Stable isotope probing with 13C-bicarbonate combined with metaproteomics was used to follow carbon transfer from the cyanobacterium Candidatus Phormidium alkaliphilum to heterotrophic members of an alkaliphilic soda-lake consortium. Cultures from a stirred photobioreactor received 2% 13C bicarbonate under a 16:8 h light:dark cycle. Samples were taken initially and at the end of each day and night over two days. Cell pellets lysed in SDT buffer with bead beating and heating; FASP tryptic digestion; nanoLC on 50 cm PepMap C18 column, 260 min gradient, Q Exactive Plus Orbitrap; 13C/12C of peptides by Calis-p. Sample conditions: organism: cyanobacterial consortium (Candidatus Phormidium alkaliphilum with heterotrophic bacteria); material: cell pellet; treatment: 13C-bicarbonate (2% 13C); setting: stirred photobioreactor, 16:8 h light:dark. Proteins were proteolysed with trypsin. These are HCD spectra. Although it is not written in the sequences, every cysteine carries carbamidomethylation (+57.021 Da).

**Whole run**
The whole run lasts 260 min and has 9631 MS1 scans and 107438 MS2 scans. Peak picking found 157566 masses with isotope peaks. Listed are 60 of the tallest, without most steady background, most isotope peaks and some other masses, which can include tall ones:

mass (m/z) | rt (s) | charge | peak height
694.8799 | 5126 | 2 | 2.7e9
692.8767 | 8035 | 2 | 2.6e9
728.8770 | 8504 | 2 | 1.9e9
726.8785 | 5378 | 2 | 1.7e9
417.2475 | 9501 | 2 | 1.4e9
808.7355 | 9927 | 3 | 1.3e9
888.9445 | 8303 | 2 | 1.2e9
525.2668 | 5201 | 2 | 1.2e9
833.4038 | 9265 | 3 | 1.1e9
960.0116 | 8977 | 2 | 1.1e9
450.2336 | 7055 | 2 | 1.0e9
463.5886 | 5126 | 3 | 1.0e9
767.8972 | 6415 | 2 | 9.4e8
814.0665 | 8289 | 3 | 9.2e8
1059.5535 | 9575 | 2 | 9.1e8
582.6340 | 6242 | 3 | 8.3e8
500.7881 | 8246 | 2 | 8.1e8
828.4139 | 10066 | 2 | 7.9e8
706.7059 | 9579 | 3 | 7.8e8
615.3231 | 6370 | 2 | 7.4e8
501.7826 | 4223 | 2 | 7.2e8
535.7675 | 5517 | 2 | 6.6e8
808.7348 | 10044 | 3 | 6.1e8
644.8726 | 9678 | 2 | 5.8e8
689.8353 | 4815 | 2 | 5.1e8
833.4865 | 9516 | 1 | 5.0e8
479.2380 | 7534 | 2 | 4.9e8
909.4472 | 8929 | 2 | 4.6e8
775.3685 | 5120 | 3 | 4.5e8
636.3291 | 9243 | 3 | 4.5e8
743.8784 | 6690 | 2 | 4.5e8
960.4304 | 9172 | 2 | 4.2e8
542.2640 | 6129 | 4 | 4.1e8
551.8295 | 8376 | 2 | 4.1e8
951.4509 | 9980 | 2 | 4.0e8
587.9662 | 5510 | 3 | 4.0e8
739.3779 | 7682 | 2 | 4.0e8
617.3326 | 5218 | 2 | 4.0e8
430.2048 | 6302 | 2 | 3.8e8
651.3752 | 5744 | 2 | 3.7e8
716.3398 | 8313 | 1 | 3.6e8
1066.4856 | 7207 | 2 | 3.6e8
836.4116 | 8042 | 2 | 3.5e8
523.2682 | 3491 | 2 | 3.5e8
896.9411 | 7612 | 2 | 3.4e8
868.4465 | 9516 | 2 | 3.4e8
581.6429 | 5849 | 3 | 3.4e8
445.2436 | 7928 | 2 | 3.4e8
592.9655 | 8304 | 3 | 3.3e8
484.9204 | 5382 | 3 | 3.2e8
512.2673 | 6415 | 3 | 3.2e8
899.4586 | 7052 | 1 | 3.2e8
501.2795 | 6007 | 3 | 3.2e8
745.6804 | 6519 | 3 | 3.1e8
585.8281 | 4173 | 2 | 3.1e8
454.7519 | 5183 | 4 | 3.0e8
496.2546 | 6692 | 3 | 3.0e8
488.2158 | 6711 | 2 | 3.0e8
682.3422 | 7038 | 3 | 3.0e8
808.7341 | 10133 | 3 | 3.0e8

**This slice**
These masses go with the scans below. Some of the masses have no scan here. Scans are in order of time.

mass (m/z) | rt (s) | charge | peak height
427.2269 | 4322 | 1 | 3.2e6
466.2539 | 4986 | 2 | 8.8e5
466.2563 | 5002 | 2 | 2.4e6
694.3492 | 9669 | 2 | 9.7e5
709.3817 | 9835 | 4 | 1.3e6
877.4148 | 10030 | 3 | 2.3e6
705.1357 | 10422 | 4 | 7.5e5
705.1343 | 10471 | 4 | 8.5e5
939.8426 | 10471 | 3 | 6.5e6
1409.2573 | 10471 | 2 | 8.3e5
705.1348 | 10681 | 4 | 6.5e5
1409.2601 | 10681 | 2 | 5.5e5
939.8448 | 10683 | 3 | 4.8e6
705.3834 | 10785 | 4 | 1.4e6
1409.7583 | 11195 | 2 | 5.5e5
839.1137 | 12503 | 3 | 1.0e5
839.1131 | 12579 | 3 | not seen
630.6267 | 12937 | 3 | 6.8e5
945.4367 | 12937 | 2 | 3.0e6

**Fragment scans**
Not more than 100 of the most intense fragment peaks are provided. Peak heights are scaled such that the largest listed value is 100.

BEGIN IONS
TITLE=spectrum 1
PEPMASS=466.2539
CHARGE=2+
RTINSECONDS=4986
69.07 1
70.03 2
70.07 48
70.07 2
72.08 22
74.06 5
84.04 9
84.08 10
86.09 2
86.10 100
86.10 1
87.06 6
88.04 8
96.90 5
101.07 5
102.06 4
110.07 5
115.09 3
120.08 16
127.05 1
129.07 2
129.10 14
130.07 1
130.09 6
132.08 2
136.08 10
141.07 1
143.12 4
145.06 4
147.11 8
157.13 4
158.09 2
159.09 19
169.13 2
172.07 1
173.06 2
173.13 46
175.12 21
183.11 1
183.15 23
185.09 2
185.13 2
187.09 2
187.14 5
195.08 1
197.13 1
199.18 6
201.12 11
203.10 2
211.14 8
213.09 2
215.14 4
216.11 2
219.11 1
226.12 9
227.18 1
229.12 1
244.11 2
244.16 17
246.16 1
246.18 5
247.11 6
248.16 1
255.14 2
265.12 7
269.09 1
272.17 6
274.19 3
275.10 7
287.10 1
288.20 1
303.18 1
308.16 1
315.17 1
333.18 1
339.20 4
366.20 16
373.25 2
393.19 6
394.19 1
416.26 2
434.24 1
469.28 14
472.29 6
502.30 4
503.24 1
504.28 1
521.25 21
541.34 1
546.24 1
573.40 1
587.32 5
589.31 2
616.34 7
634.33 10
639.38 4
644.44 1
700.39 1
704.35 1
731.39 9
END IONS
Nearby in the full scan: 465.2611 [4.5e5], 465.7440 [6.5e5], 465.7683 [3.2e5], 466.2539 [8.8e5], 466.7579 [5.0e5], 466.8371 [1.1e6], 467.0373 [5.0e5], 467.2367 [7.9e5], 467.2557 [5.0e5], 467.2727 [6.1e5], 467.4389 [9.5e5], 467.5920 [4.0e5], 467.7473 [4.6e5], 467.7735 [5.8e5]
Best hit: SIPLQSMR 98%
Annotation: [(175.12, "y1 +R"), (393.19, "y3 +SM"), (521.25, "y4 +Q"), (634.33, "y5 +L"), (731.39, "y6 +P"), (366.20, "y6(2+)"), (201.12, "b2 +SI"), (158.09, "y1-NH3"), (503.24, "y4-H2O"), (183.11, "b2-H2O"), (173.13, "a2"), (183.15, "int. IP-CO"), (211.14, "int. IP"), (339.20, "int. PLQ"), (70.07, "immonium P"), (84.04, "immonium Q-NH3"), (86.10, "immonium L/I"), (101.07, "immonium Q")]

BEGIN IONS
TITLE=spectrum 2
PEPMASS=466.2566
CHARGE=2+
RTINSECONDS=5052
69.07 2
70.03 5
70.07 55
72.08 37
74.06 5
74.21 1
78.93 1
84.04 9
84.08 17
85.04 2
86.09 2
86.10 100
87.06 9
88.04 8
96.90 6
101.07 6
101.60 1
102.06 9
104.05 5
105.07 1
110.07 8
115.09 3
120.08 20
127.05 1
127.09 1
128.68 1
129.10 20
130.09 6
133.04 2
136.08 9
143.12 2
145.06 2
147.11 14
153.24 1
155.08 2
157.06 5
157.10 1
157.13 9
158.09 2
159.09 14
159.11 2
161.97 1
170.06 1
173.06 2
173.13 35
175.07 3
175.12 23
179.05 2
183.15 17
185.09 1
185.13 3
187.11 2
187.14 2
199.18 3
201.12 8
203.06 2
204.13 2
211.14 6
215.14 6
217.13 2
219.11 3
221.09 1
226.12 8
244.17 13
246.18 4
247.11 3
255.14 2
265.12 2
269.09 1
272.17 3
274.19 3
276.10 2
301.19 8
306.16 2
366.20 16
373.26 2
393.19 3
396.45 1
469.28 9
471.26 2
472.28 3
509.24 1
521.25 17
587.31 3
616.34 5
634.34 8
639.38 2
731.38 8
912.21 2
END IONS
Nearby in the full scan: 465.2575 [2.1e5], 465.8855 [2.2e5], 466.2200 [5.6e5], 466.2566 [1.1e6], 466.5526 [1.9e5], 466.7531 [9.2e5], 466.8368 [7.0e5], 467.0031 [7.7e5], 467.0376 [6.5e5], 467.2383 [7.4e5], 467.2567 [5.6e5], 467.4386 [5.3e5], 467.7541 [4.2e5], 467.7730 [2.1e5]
The same precursor as scan 1. Recurring here: that scan's b2, y1, y3, y4, y5, y6 and y6(2+).
Best hit: SIPLQSMR 99%
Annotation: [(175.12, "y1 +R"), (306.16, "y2 +M"), (393.19, "y3 +S"), (521.25, "y4 +Q"), (634.34, "y5 +L"), (731.38, "y6 +P"), (366.20, "y6(2+)"), (201.12, "b2 +SI"), (158.09, "y1-NH3"), (173.13, "a2"), (183.15, "int. IP-CO"), (211.14, "int. IP"), (70.07, "immonium P"), (84.04, "immonium Q-NH3"), (86.10, "immonium L/I"), (101.07, "immonium Q"), (104.05, "immonium M")]

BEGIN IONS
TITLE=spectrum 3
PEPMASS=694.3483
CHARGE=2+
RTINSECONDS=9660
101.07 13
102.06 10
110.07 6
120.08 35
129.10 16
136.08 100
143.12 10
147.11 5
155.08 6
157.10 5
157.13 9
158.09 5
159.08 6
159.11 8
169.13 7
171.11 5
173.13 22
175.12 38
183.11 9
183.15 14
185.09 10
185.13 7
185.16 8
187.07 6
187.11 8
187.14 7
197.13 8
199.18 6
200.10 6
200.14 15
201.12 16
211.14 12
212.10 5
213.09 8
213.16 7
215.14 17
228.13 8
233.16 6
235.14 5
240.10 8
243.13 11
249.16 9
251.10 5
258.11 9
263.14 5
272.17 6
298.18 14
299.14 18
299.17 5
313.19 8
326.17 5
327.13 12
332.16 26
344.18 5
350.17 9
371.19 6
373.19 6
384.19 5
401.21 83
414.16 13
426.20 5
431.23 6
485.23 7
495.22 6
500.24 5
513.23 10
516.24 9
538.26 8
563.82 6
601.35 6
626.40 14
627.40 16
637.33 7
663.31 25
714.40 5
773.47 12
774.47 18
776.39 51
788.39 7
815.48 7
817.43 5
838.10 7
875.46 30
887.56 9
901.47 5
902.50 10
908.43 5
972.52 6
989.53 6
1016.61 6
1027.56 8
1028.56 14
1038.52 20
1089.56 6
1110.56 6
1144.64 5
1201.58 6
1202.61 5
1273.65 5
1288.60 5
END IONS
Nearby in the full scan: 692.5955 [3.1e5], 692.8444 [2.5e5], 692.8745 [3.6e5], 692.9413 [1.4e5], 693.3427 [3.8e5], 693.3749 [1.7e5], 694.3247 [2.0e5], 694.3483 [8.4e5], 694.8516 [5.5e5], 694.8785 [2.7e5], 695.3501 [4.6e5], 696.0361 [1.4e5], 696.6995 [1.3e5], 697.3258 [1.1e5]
Best hit: VSYYVLFDPER 99%
Annotation: [(175.12, "y1 +R"), (401.21, "y3 +PE"), (516.24, "y4 +D"), (663.31, "y5 +F"), (332.16, "y5(2+)"), (776.39, "y6 +L"), (875.46, "y7 +V"), (1038.52, "y8 +Y"), (1201.58, "y9 +Y"), (187.11, "b2 +VS"), (350.17, "b3 +Y"), (513.23, "b4 +Y"), (158.09, "y1-NH3"), (384.19, "y3-NH3"), (495.22, "b4-H2O"), (159.11, "a2"), (185.09, "int. DP-CO"), (185.16, "int. VL-CO"), (213.09, "int. DP"), (213.16, "int. VL"), (235.14, "int. YV-CO"), (251.10, "int. SY"), (263.14, "int. YV"), (299.14, "int. YY-CO"), (327.13, "int. YY"), (414.16, "int. SYY"), (426.20, "int. YYV"), (102.06, "immonium E"), (120.08, "immonium F"), (136.08, "immonium Y")]

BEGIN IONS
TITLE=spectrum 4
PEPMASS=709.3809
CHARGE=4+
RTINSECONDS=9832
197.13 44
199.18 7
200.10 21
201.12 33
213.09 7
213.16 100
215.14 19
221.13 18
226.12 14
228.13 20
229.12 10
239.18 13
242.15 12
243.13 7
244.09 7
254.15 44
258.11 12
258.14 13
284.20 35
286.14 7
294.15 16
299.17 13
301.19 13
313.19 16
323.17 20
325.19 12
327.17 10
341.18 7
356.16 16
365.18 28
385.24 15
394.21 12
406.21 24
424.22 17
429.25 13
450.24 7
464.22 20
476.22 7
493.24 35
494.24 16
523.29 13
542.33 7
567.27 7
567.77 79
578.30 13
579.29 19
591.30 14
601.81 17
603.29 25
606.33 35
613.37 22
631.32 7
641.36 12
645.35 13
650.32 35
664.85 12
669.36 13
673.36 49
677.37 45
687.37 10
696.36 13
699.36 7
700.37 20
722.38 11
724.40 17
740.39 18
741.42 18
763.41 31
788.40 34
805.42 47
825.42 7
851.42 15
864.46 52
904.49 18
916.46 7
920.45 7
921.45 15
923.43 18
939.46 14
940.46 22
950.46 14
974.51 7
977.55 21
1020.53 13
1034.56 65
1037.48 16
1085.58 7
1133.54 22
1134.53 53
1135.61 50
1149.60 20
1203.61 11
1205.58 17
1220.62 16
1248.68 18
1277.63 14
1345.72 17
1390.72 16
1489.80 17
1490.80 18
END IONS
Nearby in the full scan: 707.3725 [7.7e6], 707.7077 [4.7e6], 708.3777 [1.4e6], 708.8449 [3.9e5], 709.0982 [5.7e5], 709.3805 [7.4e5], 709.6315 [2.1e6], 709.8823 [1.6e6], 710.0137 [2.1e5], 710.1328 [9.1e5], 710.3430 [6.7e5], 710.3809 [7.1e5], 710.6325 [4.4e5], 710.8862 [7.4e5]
Best hit: VLN[Deamidated]GLKETYNSLGVPVGSTVQAIQAM[Oxidation]K 80% / VLNGLKETYN[Deamidated]SLGVPVGSTVQAIQAM[Oxidation]K 10%
Positional isomers that this scan does not fully resolve.
Annotation for the first candidate: [(294.15, "y2 +M[Oxidation]K"), (365.18, "y3 +A"), (493.24, "y4 +Q"), (606.33, "y5 +I"), (677.37, "y6 +A"), (805.42, "y7 +Q"), (904.49, "y8 +V"), (1149.60, "y11 +GST"), (1248.68, "y12 +V"), (1345.72, "y13 +P"), (673.36, "y13(2+)"), (213.16, "b2 +VL"), (1220.62, "b11"), (1390.72, "b13 +LG"), (1489.80, "b14 +V"), (301.19, "y3-CH4SO"), (429.25, "y4-CH4SO"), (476.22, "y4-NH3"), (542.33, "y5-CH4SO"), (613.37, "y6-CH4SO"), (788.40, "y7-NH3"), (641.36, "y13-CH4SO(2+)"), (664.85, "y13-NH3(2+)"), (1203.61, "b11-NH3"), (601.81, "b11-H2O(2+)"), (254.15, "int. GVP"), (258.14, "int. SLG"), (286.14, "int. LN[Deamidated]G"), (299.17, "int. VQA"), (313.19, "int. QAI"), (341.18, "int. PVGS"), (1490.80, "b14 isotope")]

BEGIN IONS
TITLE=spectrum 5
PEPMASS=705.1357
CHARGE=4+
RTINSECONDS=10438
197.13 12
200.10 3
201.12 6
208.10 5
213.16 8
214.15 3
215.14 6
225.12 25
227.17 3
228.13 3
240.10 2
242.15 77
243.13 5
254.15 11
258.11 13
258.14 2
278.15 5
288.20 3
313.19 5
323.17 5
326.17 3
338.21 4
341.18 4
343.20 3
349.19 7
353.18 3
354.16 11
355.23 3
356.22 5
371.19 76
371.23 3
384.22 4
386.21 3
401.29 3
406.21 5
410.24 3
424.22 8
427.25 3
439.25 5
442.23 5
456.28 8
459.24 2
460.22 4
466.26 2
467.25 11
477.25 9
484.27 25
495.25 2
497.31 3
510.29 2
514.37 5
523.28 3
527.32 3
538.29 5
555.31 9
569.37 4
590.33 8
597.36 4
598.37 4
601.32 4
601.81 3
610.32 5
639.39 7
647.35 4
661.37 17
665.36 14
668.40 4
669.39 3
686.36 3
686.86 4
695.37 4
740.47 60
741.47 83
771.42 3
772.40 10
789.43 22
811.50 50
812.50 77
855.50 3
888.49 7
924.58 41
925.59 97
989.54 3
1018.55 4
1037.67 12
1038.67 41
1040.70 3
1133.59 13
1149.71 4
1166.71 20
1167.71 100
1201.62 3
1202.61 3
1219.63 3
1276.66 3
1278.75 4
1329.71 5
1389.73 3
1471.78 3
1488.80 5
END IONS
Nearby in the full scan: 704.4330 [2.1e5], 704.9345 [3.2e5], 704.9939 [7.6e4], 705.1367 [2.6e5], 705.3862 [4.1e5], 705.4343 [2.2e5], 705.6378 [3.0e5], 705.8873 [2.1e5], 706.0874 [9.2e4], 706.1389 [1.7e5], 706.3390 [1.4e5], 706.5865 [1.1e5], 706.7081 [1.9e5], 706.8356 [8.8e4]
Best hit: VLNGLKETYNSLGVPVGSTVQAIQAMK 99%
Annotation: [(278.15, "y2 +MK"), (349.19, "y3 +A"), (477.25, "y4 +Q"), (590.33, "y5 +I"), (661.37, "y6 +A"), (789.43, "y7 +Q"), (888.49, "y8 +V"), (989.54, "y9 +T"), (1133.59, "y11 +GS"), (1329.71, "y13 +PV"), (665.36, "y13(2+)"), (213.16, "b2 +VL"), (384.22, "b4 +NG"), (855.50, "b8"), (1018.55, "b9 +Y"), (1219.63, "b11 +NS"), (610.32, "b11(2+)"), (1389.73, "b13 +LG"), (695.37, "b13(2+)"), (1488.80, "b14 +V"), (459.24, "y4-H2O"), (460.22, "y4-NH3"), (772.40, "y7-NH3"), (1201.62, "b11-H2O"), (686.36, "b13-H2O(2+)"), (1471.78, "b14-NH3"), (686.86, "b13-H2O(2+) isotope")]
Looks chimeric with: LQEILAPEIIIR/2 at m/z 704.43, with b2 242.15, y2 288.20, b3 371.19, y3 401.29, b4 484.27, y4 514.37, b6 668.40, y6 740.47, y7 811.50, y8 924.58, y9 1037.67, y10 1166.71

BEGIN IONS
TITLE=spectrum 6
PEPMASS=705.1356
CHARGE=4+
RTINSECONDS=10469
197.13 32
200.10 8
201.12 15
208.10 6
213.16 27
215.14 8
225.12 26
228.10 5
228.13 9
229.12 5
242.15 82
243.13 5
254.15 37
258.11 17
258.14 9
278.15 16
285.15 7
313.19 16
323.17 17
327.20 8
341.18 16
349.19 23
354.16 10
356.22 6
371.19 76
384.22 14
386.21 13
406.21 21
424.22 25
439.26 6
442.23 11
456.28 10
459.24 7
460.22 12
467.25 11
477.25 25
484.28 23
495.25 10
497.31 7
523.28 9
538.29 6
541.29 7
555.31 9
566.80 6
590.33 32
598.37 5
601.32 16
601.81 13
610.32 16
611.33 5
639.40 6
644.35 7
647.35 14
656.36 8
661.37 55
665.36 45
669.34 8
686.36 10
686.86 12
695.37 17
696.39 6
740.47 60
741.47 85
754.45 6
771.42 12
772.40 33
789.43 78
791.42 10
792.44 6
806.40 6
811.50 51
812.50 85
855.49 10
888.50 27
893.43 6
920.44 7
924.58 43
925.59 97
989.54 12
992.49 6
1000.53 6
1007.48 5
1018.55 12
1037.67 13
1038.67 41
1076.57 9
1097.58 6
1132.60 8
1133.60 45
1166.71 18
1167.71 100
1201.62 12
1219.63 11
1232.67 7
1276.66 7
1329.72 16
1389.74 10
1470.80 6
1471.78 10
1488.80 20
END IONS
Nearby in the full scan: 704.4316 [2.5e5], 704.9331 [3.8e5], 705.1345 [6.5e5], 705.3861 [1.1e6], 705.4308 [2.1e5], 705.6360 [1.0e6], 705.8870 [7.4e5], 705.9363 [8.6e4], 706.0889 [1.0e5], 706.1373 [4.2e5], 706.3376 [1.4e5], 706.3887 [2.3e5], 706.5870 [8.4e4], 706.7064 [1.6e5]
Same precursor as scan 5. Shared peaks include scan 5's y5, y6, y7, y8, y9, y11, y13 and y13(2+).
Best hit: VLNGLKETYNSLGVPVGSTVQAIQAMK 99%
Annotation: [(278.15, "y2 +MK"), (349.19, "y3 +A"), (477.25, "y4 +Q"), (590.33, "y5 +I"), (661.37, "y6 +A"), (789.43, "y7 +Q"), (888.50, "y8 +V"), (989.54, "y9 +T"), (1076.57, "y10 +S"), (1133.60, "y11 +G"), (1232.67, "y12 +V"), (1329.72, "y13 +P"), (665.36, "y13(2+)"), (213.16, "b2 +VL"), (327.20, "b3 +N"), (384.22, "b4 +G"), (754.45, "b7 +LKE"), (855.49, "b8 +T"), (1018.55, "b9 +Y"), (1132.60, "b10 +N"), (566.80, "b10(2+)"), (1219.63, "b11 +S"), (610.32, "b11(2+)"), (1389.74, "b13 +LG"), (695.37, "b13(2+)"), (1488.80, "b14 +V"), (459.24, "y4-H2O"), (460.22, "y4-NH3"), (644.35, "y6-NH3"), (772.40, "y7-NH3"), (656.36, "y13-H2O(2+)"), (1000.53, "b9-H2O"), (1201.62, "b11-H2O"), (686.36, "b13-H2O(2+)"), (686.86, "b13-NH3(2+)"), (1470.80, "b14-H2O"), (1471.78, "b14-NH3"), (254.15, "int. GVP"), (258.14, "int. SLG"), (285.15, "int. LNG"), (313.19, "int. QAI"), (341.18, "int. PVGS"), (442.23, "int. PVGST"), (541.29, "int. PVGSTV")]

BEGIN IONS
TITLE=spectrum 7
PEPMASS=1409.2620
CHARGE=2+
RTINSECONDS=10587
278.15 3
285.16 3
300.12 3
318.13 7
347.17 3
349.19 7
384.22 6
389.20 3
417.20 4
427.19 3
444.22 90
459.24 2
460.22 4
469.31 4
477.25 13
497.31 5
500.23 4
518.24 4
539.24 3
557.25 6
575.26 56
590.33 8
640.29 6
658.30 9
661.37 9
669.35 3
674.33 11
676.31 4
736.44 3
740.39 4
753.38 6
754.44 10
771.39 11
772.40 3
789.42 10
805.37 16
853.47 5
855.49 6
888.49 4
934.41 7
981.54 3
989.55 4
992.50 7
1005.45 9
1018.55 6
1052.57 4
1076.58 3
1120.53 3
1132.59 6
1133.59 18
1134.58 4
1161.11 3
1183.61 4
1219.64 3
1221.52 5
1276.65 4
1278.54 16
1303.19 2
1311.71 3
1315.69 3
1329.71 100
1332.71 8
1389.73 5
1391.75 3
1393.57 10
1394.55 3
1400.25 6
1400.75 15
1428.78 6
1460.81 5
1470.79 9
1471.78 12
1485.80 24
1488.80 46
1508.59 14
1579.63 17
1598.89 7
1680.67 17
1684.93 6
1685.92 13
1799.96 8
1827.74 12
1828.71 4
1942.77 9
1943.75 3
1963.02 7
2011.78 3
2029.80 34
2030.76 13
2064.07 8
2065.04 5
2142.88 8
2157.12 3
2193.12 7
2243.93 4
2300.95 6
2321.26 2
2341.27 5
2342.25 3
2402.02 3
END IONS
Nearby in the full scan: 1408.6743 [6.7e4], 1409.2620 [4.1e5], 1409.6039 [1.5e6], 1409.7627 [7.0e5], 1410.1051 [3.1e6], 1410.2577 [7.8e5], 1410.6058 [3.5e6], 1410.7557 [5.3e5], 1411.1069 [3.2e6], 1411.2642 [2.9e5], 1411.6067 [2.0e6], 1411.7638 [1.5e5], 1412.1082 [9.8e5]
Same neutral mass as scan 6, in a different charge state, but 2 min later. The peaks in common include that scan's y5, y6, y7, y8, y9, y10, y11 and y13.
Best hit: VLNGLKETYNSLGVPVGSTVQAIQAMK 99%
Annotation: [(278.15, "y2 +MK"), (349.19, "y3 +A"), (477.25, "y4 +Q"), (590.33, "y5 +I"), (661.37, "y6 +A"), (789.42, "y7 +Q"), (888.49, "y8 +V"), (989.55, "y9 +T"), (1076.58, "y10 +S"), (1133.59, "y11 +G"), (1329.71, "y13 +PV"), (1428.78, "y14 +V"), (1485.80, "y15 +G"), (1598.89, "y16 +L"), (1685.92, "y17 +S"), (1799.96, "y18 +N"), (1963.02, "y19 +Y"), (2064.07, "y20 +T"), (2193.12, "y21 +E"), (1161.11, "y22(2+) +K"), (1303.19, "y25(2+) +NGL"), (384.22, "b4"), (497.31, "b5 +L"), (754.44, "b7 +KE"), (855.49, "b8 +T"), (1018.55, "b9 +Y"), (1132.59, "b10 +N"), (1219.64, "b11 +S"), (1332.71, "b12 +L"), (1389.73, "b13 +G"), (1488.80, "b14 +V"), (1684.93, "b16 +PV"), (2341.27, "b23"), (459.24, "y4-H2O"), (460.22, "y4-NH3"), (772.40, "y7-NH3"), (1311.71, "y13-H2O"), (736.44, "b7-H2O"), (1315.69, "b12-NH3"), (1470.79, "b14-H2O"), (1471.78, "b14-NH3"), (469.31, "a5"), (1460.81, "a14"), (1400.25, "precursor-H2O(2+)"), (1400.75, "precursor-NH3(2+)"), (285.16, "int. LNG")]

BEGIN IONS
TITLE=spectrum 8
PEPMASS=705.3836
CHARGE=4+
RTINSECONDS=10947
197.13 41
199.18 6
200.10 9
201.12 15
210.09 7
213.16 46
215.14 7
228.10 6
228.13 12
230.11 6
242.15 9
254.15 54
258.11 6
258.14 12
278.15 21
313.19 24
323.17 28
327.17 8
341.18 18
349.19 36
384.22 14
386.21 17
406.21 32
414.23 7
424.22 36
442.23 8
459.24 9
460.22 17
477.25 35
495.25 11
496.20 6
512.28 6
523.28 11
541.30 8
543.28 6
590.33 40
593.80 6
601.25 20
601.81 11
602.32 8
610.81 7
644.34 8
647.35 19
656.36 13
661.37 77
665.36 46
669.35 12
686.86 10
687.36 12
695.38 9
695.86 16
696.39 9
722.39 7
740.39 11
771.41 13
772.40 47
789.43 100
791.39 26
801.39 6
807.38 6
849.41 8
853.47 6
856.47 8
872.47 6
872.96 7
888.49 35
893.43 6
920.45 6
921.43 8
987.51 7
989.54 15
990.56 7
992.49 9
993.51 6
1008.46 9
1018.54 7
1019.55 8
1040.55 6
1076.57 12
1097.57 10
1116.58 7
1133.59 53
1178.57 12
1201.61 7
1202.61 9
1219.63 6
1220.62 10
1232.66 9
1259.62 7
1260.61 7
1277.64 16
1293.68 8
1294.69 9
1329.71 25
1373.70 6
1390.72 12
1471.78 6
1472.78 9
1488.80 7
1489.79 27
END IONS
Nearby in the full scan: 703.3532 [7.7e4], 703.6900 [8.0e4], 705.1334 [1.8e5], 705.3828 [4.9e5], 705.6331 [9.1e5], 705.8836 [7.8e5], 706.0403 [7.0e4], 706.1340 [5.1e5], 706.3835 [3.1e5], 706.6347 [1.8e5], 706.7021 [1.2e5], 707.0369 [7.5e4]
Compared with scan 5, the neutral mass is about 0.99 Da heavier. Shared peaks include that scan's y4, y5, y6, y7, y8, y9, y13 and y13(2+). Moved by the same mass, divided by the ion's charge: that scan's b9 to 1019.55, b11 to 1220.62, b11(2+) to 610.81, b13 to 1390.72, b13(2+) to 695.86.
Best hit: VLN[Deamidated]GLKETYNSLGVPVGSTVQAIQAMK 70% / VLNGLKETYN[Deamidated]SLGVPVGSTVQAIQAMK 20%
Positional isomers that this scan does not fully resolve.
Annotation for the first candidate: [(278.15, "y2 +MK"), (349.19, "y3 +A"), (477.25, "y4 +Q"), (590.33, "y5 +I"), (661.37, "y6 +A"), (789.43, "y7 +Q"), (888.49, "y8 +V"), (989.54, "y9 +T"), (1076.57, "y10 +S"), (1232.66, "y12 +VG"), (1329.71, "y13 +P"), (665.36, "y13(2+)"), (213.16, "b2 +VL"), (856.47, "b8"), (1019.55, "b9 +Y"), (1133.59, "b10 +N"), (1220.62, "b11 +S"), (610.81, "b11(2+)"), (1390.72, "b13 +LG"), (695.86, "b13(2+)"), (1489.79, "b14 +V"), (459.24, "y4-H2O"), (460.22, "y4-NH3"), (644.34, "y6-NH3"), (772.40, "y7-NH3"), (1116.58, "y11-NH3"), (656.36, "y13-H2O(2+)"), (1202.61, "b11-H2O"), (601.81, "b11-H2O(2+)"), (1373.70, "b13-NH3"), (686.86, "b13-H2O(2+)"), (687.36, "b13-NH3(2+)"), (1471.78, "b14-H2O"), (1472.78, "b14-NH3"), (197.13, "int. VP"), (200.10, "int. QA"), (201.12, "int. SL"), (228.13, "int. VQ"), (242.15, "int. IQ"), (254.15, "int. GVP"), (258.14, "int. KE"), (313.19, "int. QAI"), (341.18, "int. PVGS"), (384.22, "int. AIQA"), (414.23, "int. N[Deamidated]GLK"), (442.23, "int. PVGST"), (541.30, "int. PVGSTV")]

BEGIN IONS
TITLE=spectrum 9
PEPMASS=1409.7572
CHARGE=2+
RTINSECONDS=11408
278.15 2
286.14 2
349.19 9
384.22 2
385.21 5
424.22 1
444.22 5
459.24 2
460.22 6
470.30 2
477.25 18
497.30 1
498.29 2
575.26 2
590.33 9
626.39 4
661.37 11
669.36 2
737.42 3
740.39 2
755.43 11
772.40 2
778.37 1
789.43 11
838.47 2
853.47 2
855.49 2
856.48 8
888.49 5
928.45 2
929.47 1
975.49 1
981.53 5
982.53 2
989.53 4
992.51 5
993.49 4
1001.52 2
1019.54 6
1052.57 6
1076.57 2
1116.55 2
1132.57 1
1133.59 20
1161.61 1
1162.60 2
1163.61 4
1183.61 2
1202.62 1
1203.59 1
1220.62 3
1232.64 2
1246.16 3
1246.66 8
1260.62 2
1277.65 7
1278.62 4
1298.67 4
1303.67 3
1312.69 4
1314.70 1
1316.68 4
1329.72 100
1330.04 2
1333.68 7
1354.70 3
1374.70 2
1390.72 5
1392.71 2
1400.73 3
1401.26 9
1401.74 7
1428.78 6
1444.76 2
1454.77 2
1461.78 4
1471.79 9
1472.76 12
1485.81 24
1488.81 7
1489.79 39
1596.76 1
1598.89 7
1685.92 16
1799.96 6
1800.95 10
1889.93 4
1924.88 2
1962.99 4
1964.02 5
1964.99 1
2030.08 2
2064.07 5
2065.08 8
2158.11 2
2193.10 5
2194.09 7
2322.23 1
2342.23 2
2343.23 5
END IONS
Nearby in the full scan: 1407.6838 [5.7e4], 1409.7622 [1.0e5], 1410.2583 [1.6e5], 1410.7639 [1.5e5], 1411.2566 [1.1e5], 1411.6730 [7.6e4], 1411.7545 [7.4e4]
Relative to scan 5, this peptide measures about 0.99 Da heavier. Shared peaks include that scan's y3, y4, y5, y6, y7, y8, y9 and y13. Shifted by that mass: that scan's b4 to 385.21, b8 to 856.48, b9 to 1019.54, b11 to 1220.62, b13 to 1390.72.
Best hit: VLN[Deamidated]GLKETYNSLGVPVGSTVQAIQAMK 98%
Annotation: [(278.15, "y2 +MK"), (349.19, "y3 +A"), (477.25, "y4 +Q"), (590.33, "y5 +I"), (661.37, "y6 +A"), (789.43, "y7 +Q"), (888.49, "y8 +V"), (989.53, "y9 +T"), (1076.57, "y10 +S"), (1329.72, "y13 +PVG"), (1428.78, "y14 +V"), (1485.81, "y15 +G"), (1598.89, "y16 +L"), (1799.96, "y18 +NS"), (2064.07, "y20 +TY"), (2193.10, "y21 +E"), (1246.16, "y24(2+) +GLK"), (1303.67, "y25(2+) +N[Deamidated]"), (385.21, "b4"), (498.29, "b5 +L"), (626.39, "b6 +K"), (755.43, "b7 +E"), (856.48, "b8 +T"), (1019.54, "b9 +Y"), (1133.59, "b10 +N"), (1220.62, "b11 +S"), (1333.68, "b12 +L"), (1390.72, "b13 +G"), (1489.79, "b14 +V"), (1685.92, "b16 +PV"), (2030.08, "b20"), (2158.11, "b21 +Q"), (2342.23, "b23 +AI"), (459.24, "y4-H2O"), (460.22, "y4-NH3"), (772.40, "y7-NH3"), (1312.69, "y13-NH3"), (737.42, "b7-H2O"), (838.47, "b8-H2O"), (1001.52, "b9-H2O"), (1116.55, "b10-NH3"), (1202.62, "b11-H2O"), (1203.59, "b11-NH3"), (1316.68, "b12-NH3"), (1471.79, "b14-H2O"), (1472.76, "b14-NH3"), (470.30, "a5"), (1461.78, "a14"), (1400.73, "precursor-H2O(2+)"), (286.14, "int. LN[Deamidated]G"), (384.22, "int. AIQA"), (1246.66, "y24(2+) isotope"), (2065.08, "y20 isotope"), (2194.09, "y21 isotope"), (2343.23, "b23 isotope")]

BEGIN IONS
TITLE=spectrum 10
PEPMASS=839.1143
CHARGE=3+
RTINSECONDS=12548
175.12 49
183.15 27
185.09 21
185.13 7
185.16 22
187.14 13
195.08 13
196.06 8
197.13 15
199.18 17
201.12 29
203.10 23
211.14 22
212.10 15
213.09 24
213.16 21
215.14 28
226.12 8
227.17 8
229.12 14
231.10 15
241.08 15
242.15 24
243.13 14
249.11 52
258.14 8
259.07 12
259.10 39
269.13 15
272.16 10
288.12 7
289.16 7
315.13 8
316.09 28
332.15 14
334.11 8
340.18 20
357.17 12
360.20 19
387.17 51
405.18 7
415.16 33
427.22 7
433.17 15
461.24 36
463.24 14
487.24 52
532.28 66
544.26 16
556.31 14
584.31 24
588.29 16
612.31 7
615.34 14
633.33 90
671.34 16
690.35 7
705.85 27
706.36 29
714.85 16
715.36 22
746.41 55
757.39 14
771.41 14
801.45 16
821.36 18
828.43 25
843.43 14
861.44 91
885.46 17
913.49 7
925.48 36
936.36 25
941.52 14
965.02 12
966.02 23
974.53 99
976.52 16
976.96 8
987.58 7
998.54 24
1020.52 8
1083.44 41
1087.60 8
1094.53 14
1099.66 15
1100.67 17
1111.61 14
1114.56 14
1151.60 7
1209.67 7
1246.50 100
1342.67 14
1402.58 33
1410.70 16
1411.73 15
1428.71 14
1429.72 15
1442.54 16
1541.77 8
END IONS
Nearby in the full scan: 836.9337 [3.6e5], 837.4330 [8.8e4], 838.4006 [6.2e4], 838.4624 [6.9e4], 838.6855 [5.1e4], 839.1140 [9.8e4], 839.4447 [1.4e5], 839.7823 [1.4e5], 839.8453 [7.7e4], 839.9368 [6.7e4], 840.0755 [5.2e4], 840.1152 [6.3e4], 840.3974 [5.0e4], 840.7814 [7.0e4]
Best hit: none found

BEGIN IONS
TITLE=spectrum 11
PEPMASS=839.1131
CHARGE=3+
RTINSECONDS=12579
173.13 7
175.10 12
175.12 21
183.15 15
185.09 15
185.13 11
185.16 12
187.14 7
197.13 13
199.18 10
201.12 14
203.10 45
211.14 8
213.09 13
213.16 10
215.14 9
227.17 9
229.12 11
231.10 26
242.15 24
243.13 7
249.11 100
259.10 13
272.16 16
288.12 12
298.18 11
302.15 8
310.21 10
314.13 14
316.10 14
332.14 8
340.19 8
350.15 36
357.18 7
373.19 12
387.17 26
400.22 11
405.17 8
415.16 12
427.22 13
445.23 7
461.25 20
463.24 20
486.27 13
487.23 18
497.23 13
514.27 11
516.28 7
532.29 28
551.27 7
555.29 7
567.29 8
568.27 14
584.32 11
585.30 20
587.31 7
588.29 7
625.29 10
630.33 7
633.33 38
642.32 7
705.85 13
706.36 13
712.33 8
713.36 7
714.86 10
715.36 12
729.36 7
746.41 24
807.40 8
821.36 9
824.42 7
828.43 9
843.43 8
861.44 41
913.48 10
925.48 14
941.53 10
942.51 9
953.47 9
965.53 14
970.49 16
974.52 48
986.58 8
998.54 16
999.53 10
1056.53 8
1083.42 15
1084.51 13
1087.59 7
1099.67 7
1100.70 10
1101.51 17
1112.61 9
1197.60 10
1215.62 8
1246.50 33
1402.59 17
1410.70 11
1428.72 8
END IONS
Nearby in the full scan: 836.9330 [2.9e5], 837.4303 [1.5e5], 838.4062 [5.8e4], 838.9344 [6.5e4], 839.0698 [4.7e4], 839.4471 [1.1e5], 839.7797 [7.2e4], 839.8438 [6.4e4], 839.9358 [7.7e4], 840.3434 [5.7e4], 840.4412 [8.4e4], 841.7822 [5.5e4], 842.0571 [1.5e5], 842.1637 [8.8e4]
Best hit: not identified

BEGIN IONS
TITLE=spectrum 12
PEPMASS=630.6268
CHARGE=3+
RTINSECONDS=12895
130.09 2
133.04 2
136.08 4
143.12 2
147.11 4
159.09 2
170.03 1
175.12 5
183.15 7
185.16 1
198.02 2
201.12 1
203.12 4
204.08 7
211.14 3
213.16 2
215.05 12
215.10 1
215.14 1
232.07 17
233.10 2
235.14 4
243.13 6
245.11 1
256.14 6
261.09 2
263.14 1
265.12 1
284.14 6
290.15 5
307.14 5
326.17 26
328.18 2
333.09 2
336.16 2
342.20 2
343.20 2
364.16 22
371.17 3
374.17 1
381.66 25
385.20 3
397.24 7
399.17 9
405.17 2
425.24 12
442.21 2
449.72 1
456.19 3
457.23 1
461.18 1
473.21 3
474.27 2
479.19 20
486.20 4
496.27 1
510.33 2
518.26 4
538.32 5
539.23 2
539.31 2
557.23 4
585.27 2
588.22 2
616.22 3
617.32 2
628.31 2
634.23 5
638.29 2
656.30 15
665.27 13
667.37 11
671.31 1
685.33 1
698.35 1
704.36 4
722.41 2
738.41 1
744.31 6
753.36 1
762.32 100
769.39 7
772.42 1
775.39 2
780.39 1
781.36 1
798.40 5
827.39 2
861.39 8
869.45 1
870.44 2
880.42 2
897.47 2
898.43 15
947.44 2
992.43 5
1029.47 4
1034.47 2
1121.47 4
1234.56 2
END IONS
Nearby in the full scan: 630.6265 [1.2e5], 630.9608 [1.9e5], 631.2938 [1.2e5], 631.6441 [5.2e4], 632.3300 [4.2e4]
Best hit: ACPLDVLEMVPWDGCK 99%
Annotation: [(147.11, "y1 +K"), (307.14, "y2 +C"), (364.16, "y3 +G"), (479.19, "y4 +D"), (665.27, "y5 +W"), (762.32, "y6 +P"), (381.66, "y6(2+)"), (861.39, "y7 +V"), (992.43, "y8 +M"), (1121.47, "y9 +E"), (1234.56, "y10 +L"), (232.07, "b2 +AC"), (442.21, "b4 +PL"), (557.23, "b5 +D"), (656.30, "b6 +V"), (769.39, "b7 +L"), (898.43, "b8 +E"), (1029.47, "b9 +M"), (130.09, "y1-NH3"), (461.18, "y4-H2O"), (744.31, "y6-H2O"), (539.23, "b5-H2O"), (638.29, "b6-H2O"), (880.42, "b8-H2O"), (204.08, "a2"), (628.31, "a6"), (183.15, "int. PL-CO"), (185.16, "int. VL-CO"), (211.14, "int. PL"), (213.16, "int. VL"), (215.10, "int. DV"), (215.14, "int. LE-CO"), (233.10, "int. EM-CO"), (243.13, "int. LE"), (256.14, "int. PW-CO"), (261.09, "int. EM"), (284.14, "int. PW"), (326.17, "int. PLD"), (328.18, "int. LDV"), (333.09, "int. DGC"), (342.20, "int. VLE"), (371.17, "int. CPL"), (374.17, "int. LEM"), (399.17, "int. PWD"), (425.24, "int. PLDV"), (456.19, "int. PWDG"), (457.23, "int. DVLE"), (486.20, "int. CPLD"), (538.32, "int. PLDVL"), (616.22, "int. PWDGC"), (667.37, "int. PLDVLE"), (133.04, "immonium C(cam)"), (159.09, "immonium W")]
Looks chimeric with: YVTYAIFSGDASVLDDR/3 at m/z 631.31, with y1 175.12, b2 263.14, y2 290.15, y3 405.17, y4 518.26, y5 617.32, y6 704.36, y7 775.39, y9 947.44, y10 1034.47

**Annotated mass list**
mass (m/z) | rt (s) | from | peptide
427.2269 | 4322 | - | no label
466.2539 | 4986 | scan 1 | SIPLQSMR
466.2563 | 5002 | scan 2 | SIPLQSMR
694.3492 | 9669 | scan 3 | VSYYVLFDPER
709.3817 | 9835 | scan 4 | VLN[Deamidated]GLKETYNSLGVPVGSTVQAIQAM[Oxidation]K (site uncertain)
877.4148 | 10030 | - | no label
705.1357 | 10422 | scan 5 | VLNGLKETYNSLGVPVGSTVQAIQAMK
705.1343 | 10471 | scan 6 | VLNGLKETYNSLGVPVGSTVQAIQAMK
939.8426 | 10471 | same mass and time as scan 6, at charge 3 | VLNGLKETYNSLGVPVGSTVQAIQAMK
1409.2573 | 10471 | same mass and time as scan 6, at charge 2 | VLNGLKETYNSLGVPVGSTVQAIQAMK
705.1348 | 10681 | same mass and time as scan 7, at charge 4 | VLNGLKETYNSLGVPVGSTVQAIQAMK
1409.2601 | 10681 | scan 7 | VLNGLKETYNSLGVPVGSTVQAIQAMK
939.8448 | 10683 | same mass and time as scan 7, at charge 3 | VLNGLKETYNSLGVPVGSTVQAIQAMK
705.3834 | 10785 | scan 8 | VLN[Deamidated]GLKETYNSLGVPVGSTVQAIQAMK (site uncertain)
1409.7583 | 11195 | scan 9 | VLN[Deamidated]GLKETYNSLGVPVGSTVQAIQAMK
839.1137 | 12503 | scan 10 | no label
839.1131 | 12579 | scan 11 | no label
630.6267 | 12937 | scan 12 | ACPLDVLEMVPWDGCK
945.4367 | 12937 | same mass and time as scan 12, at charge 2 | ACPLDVLEMVPWDGCK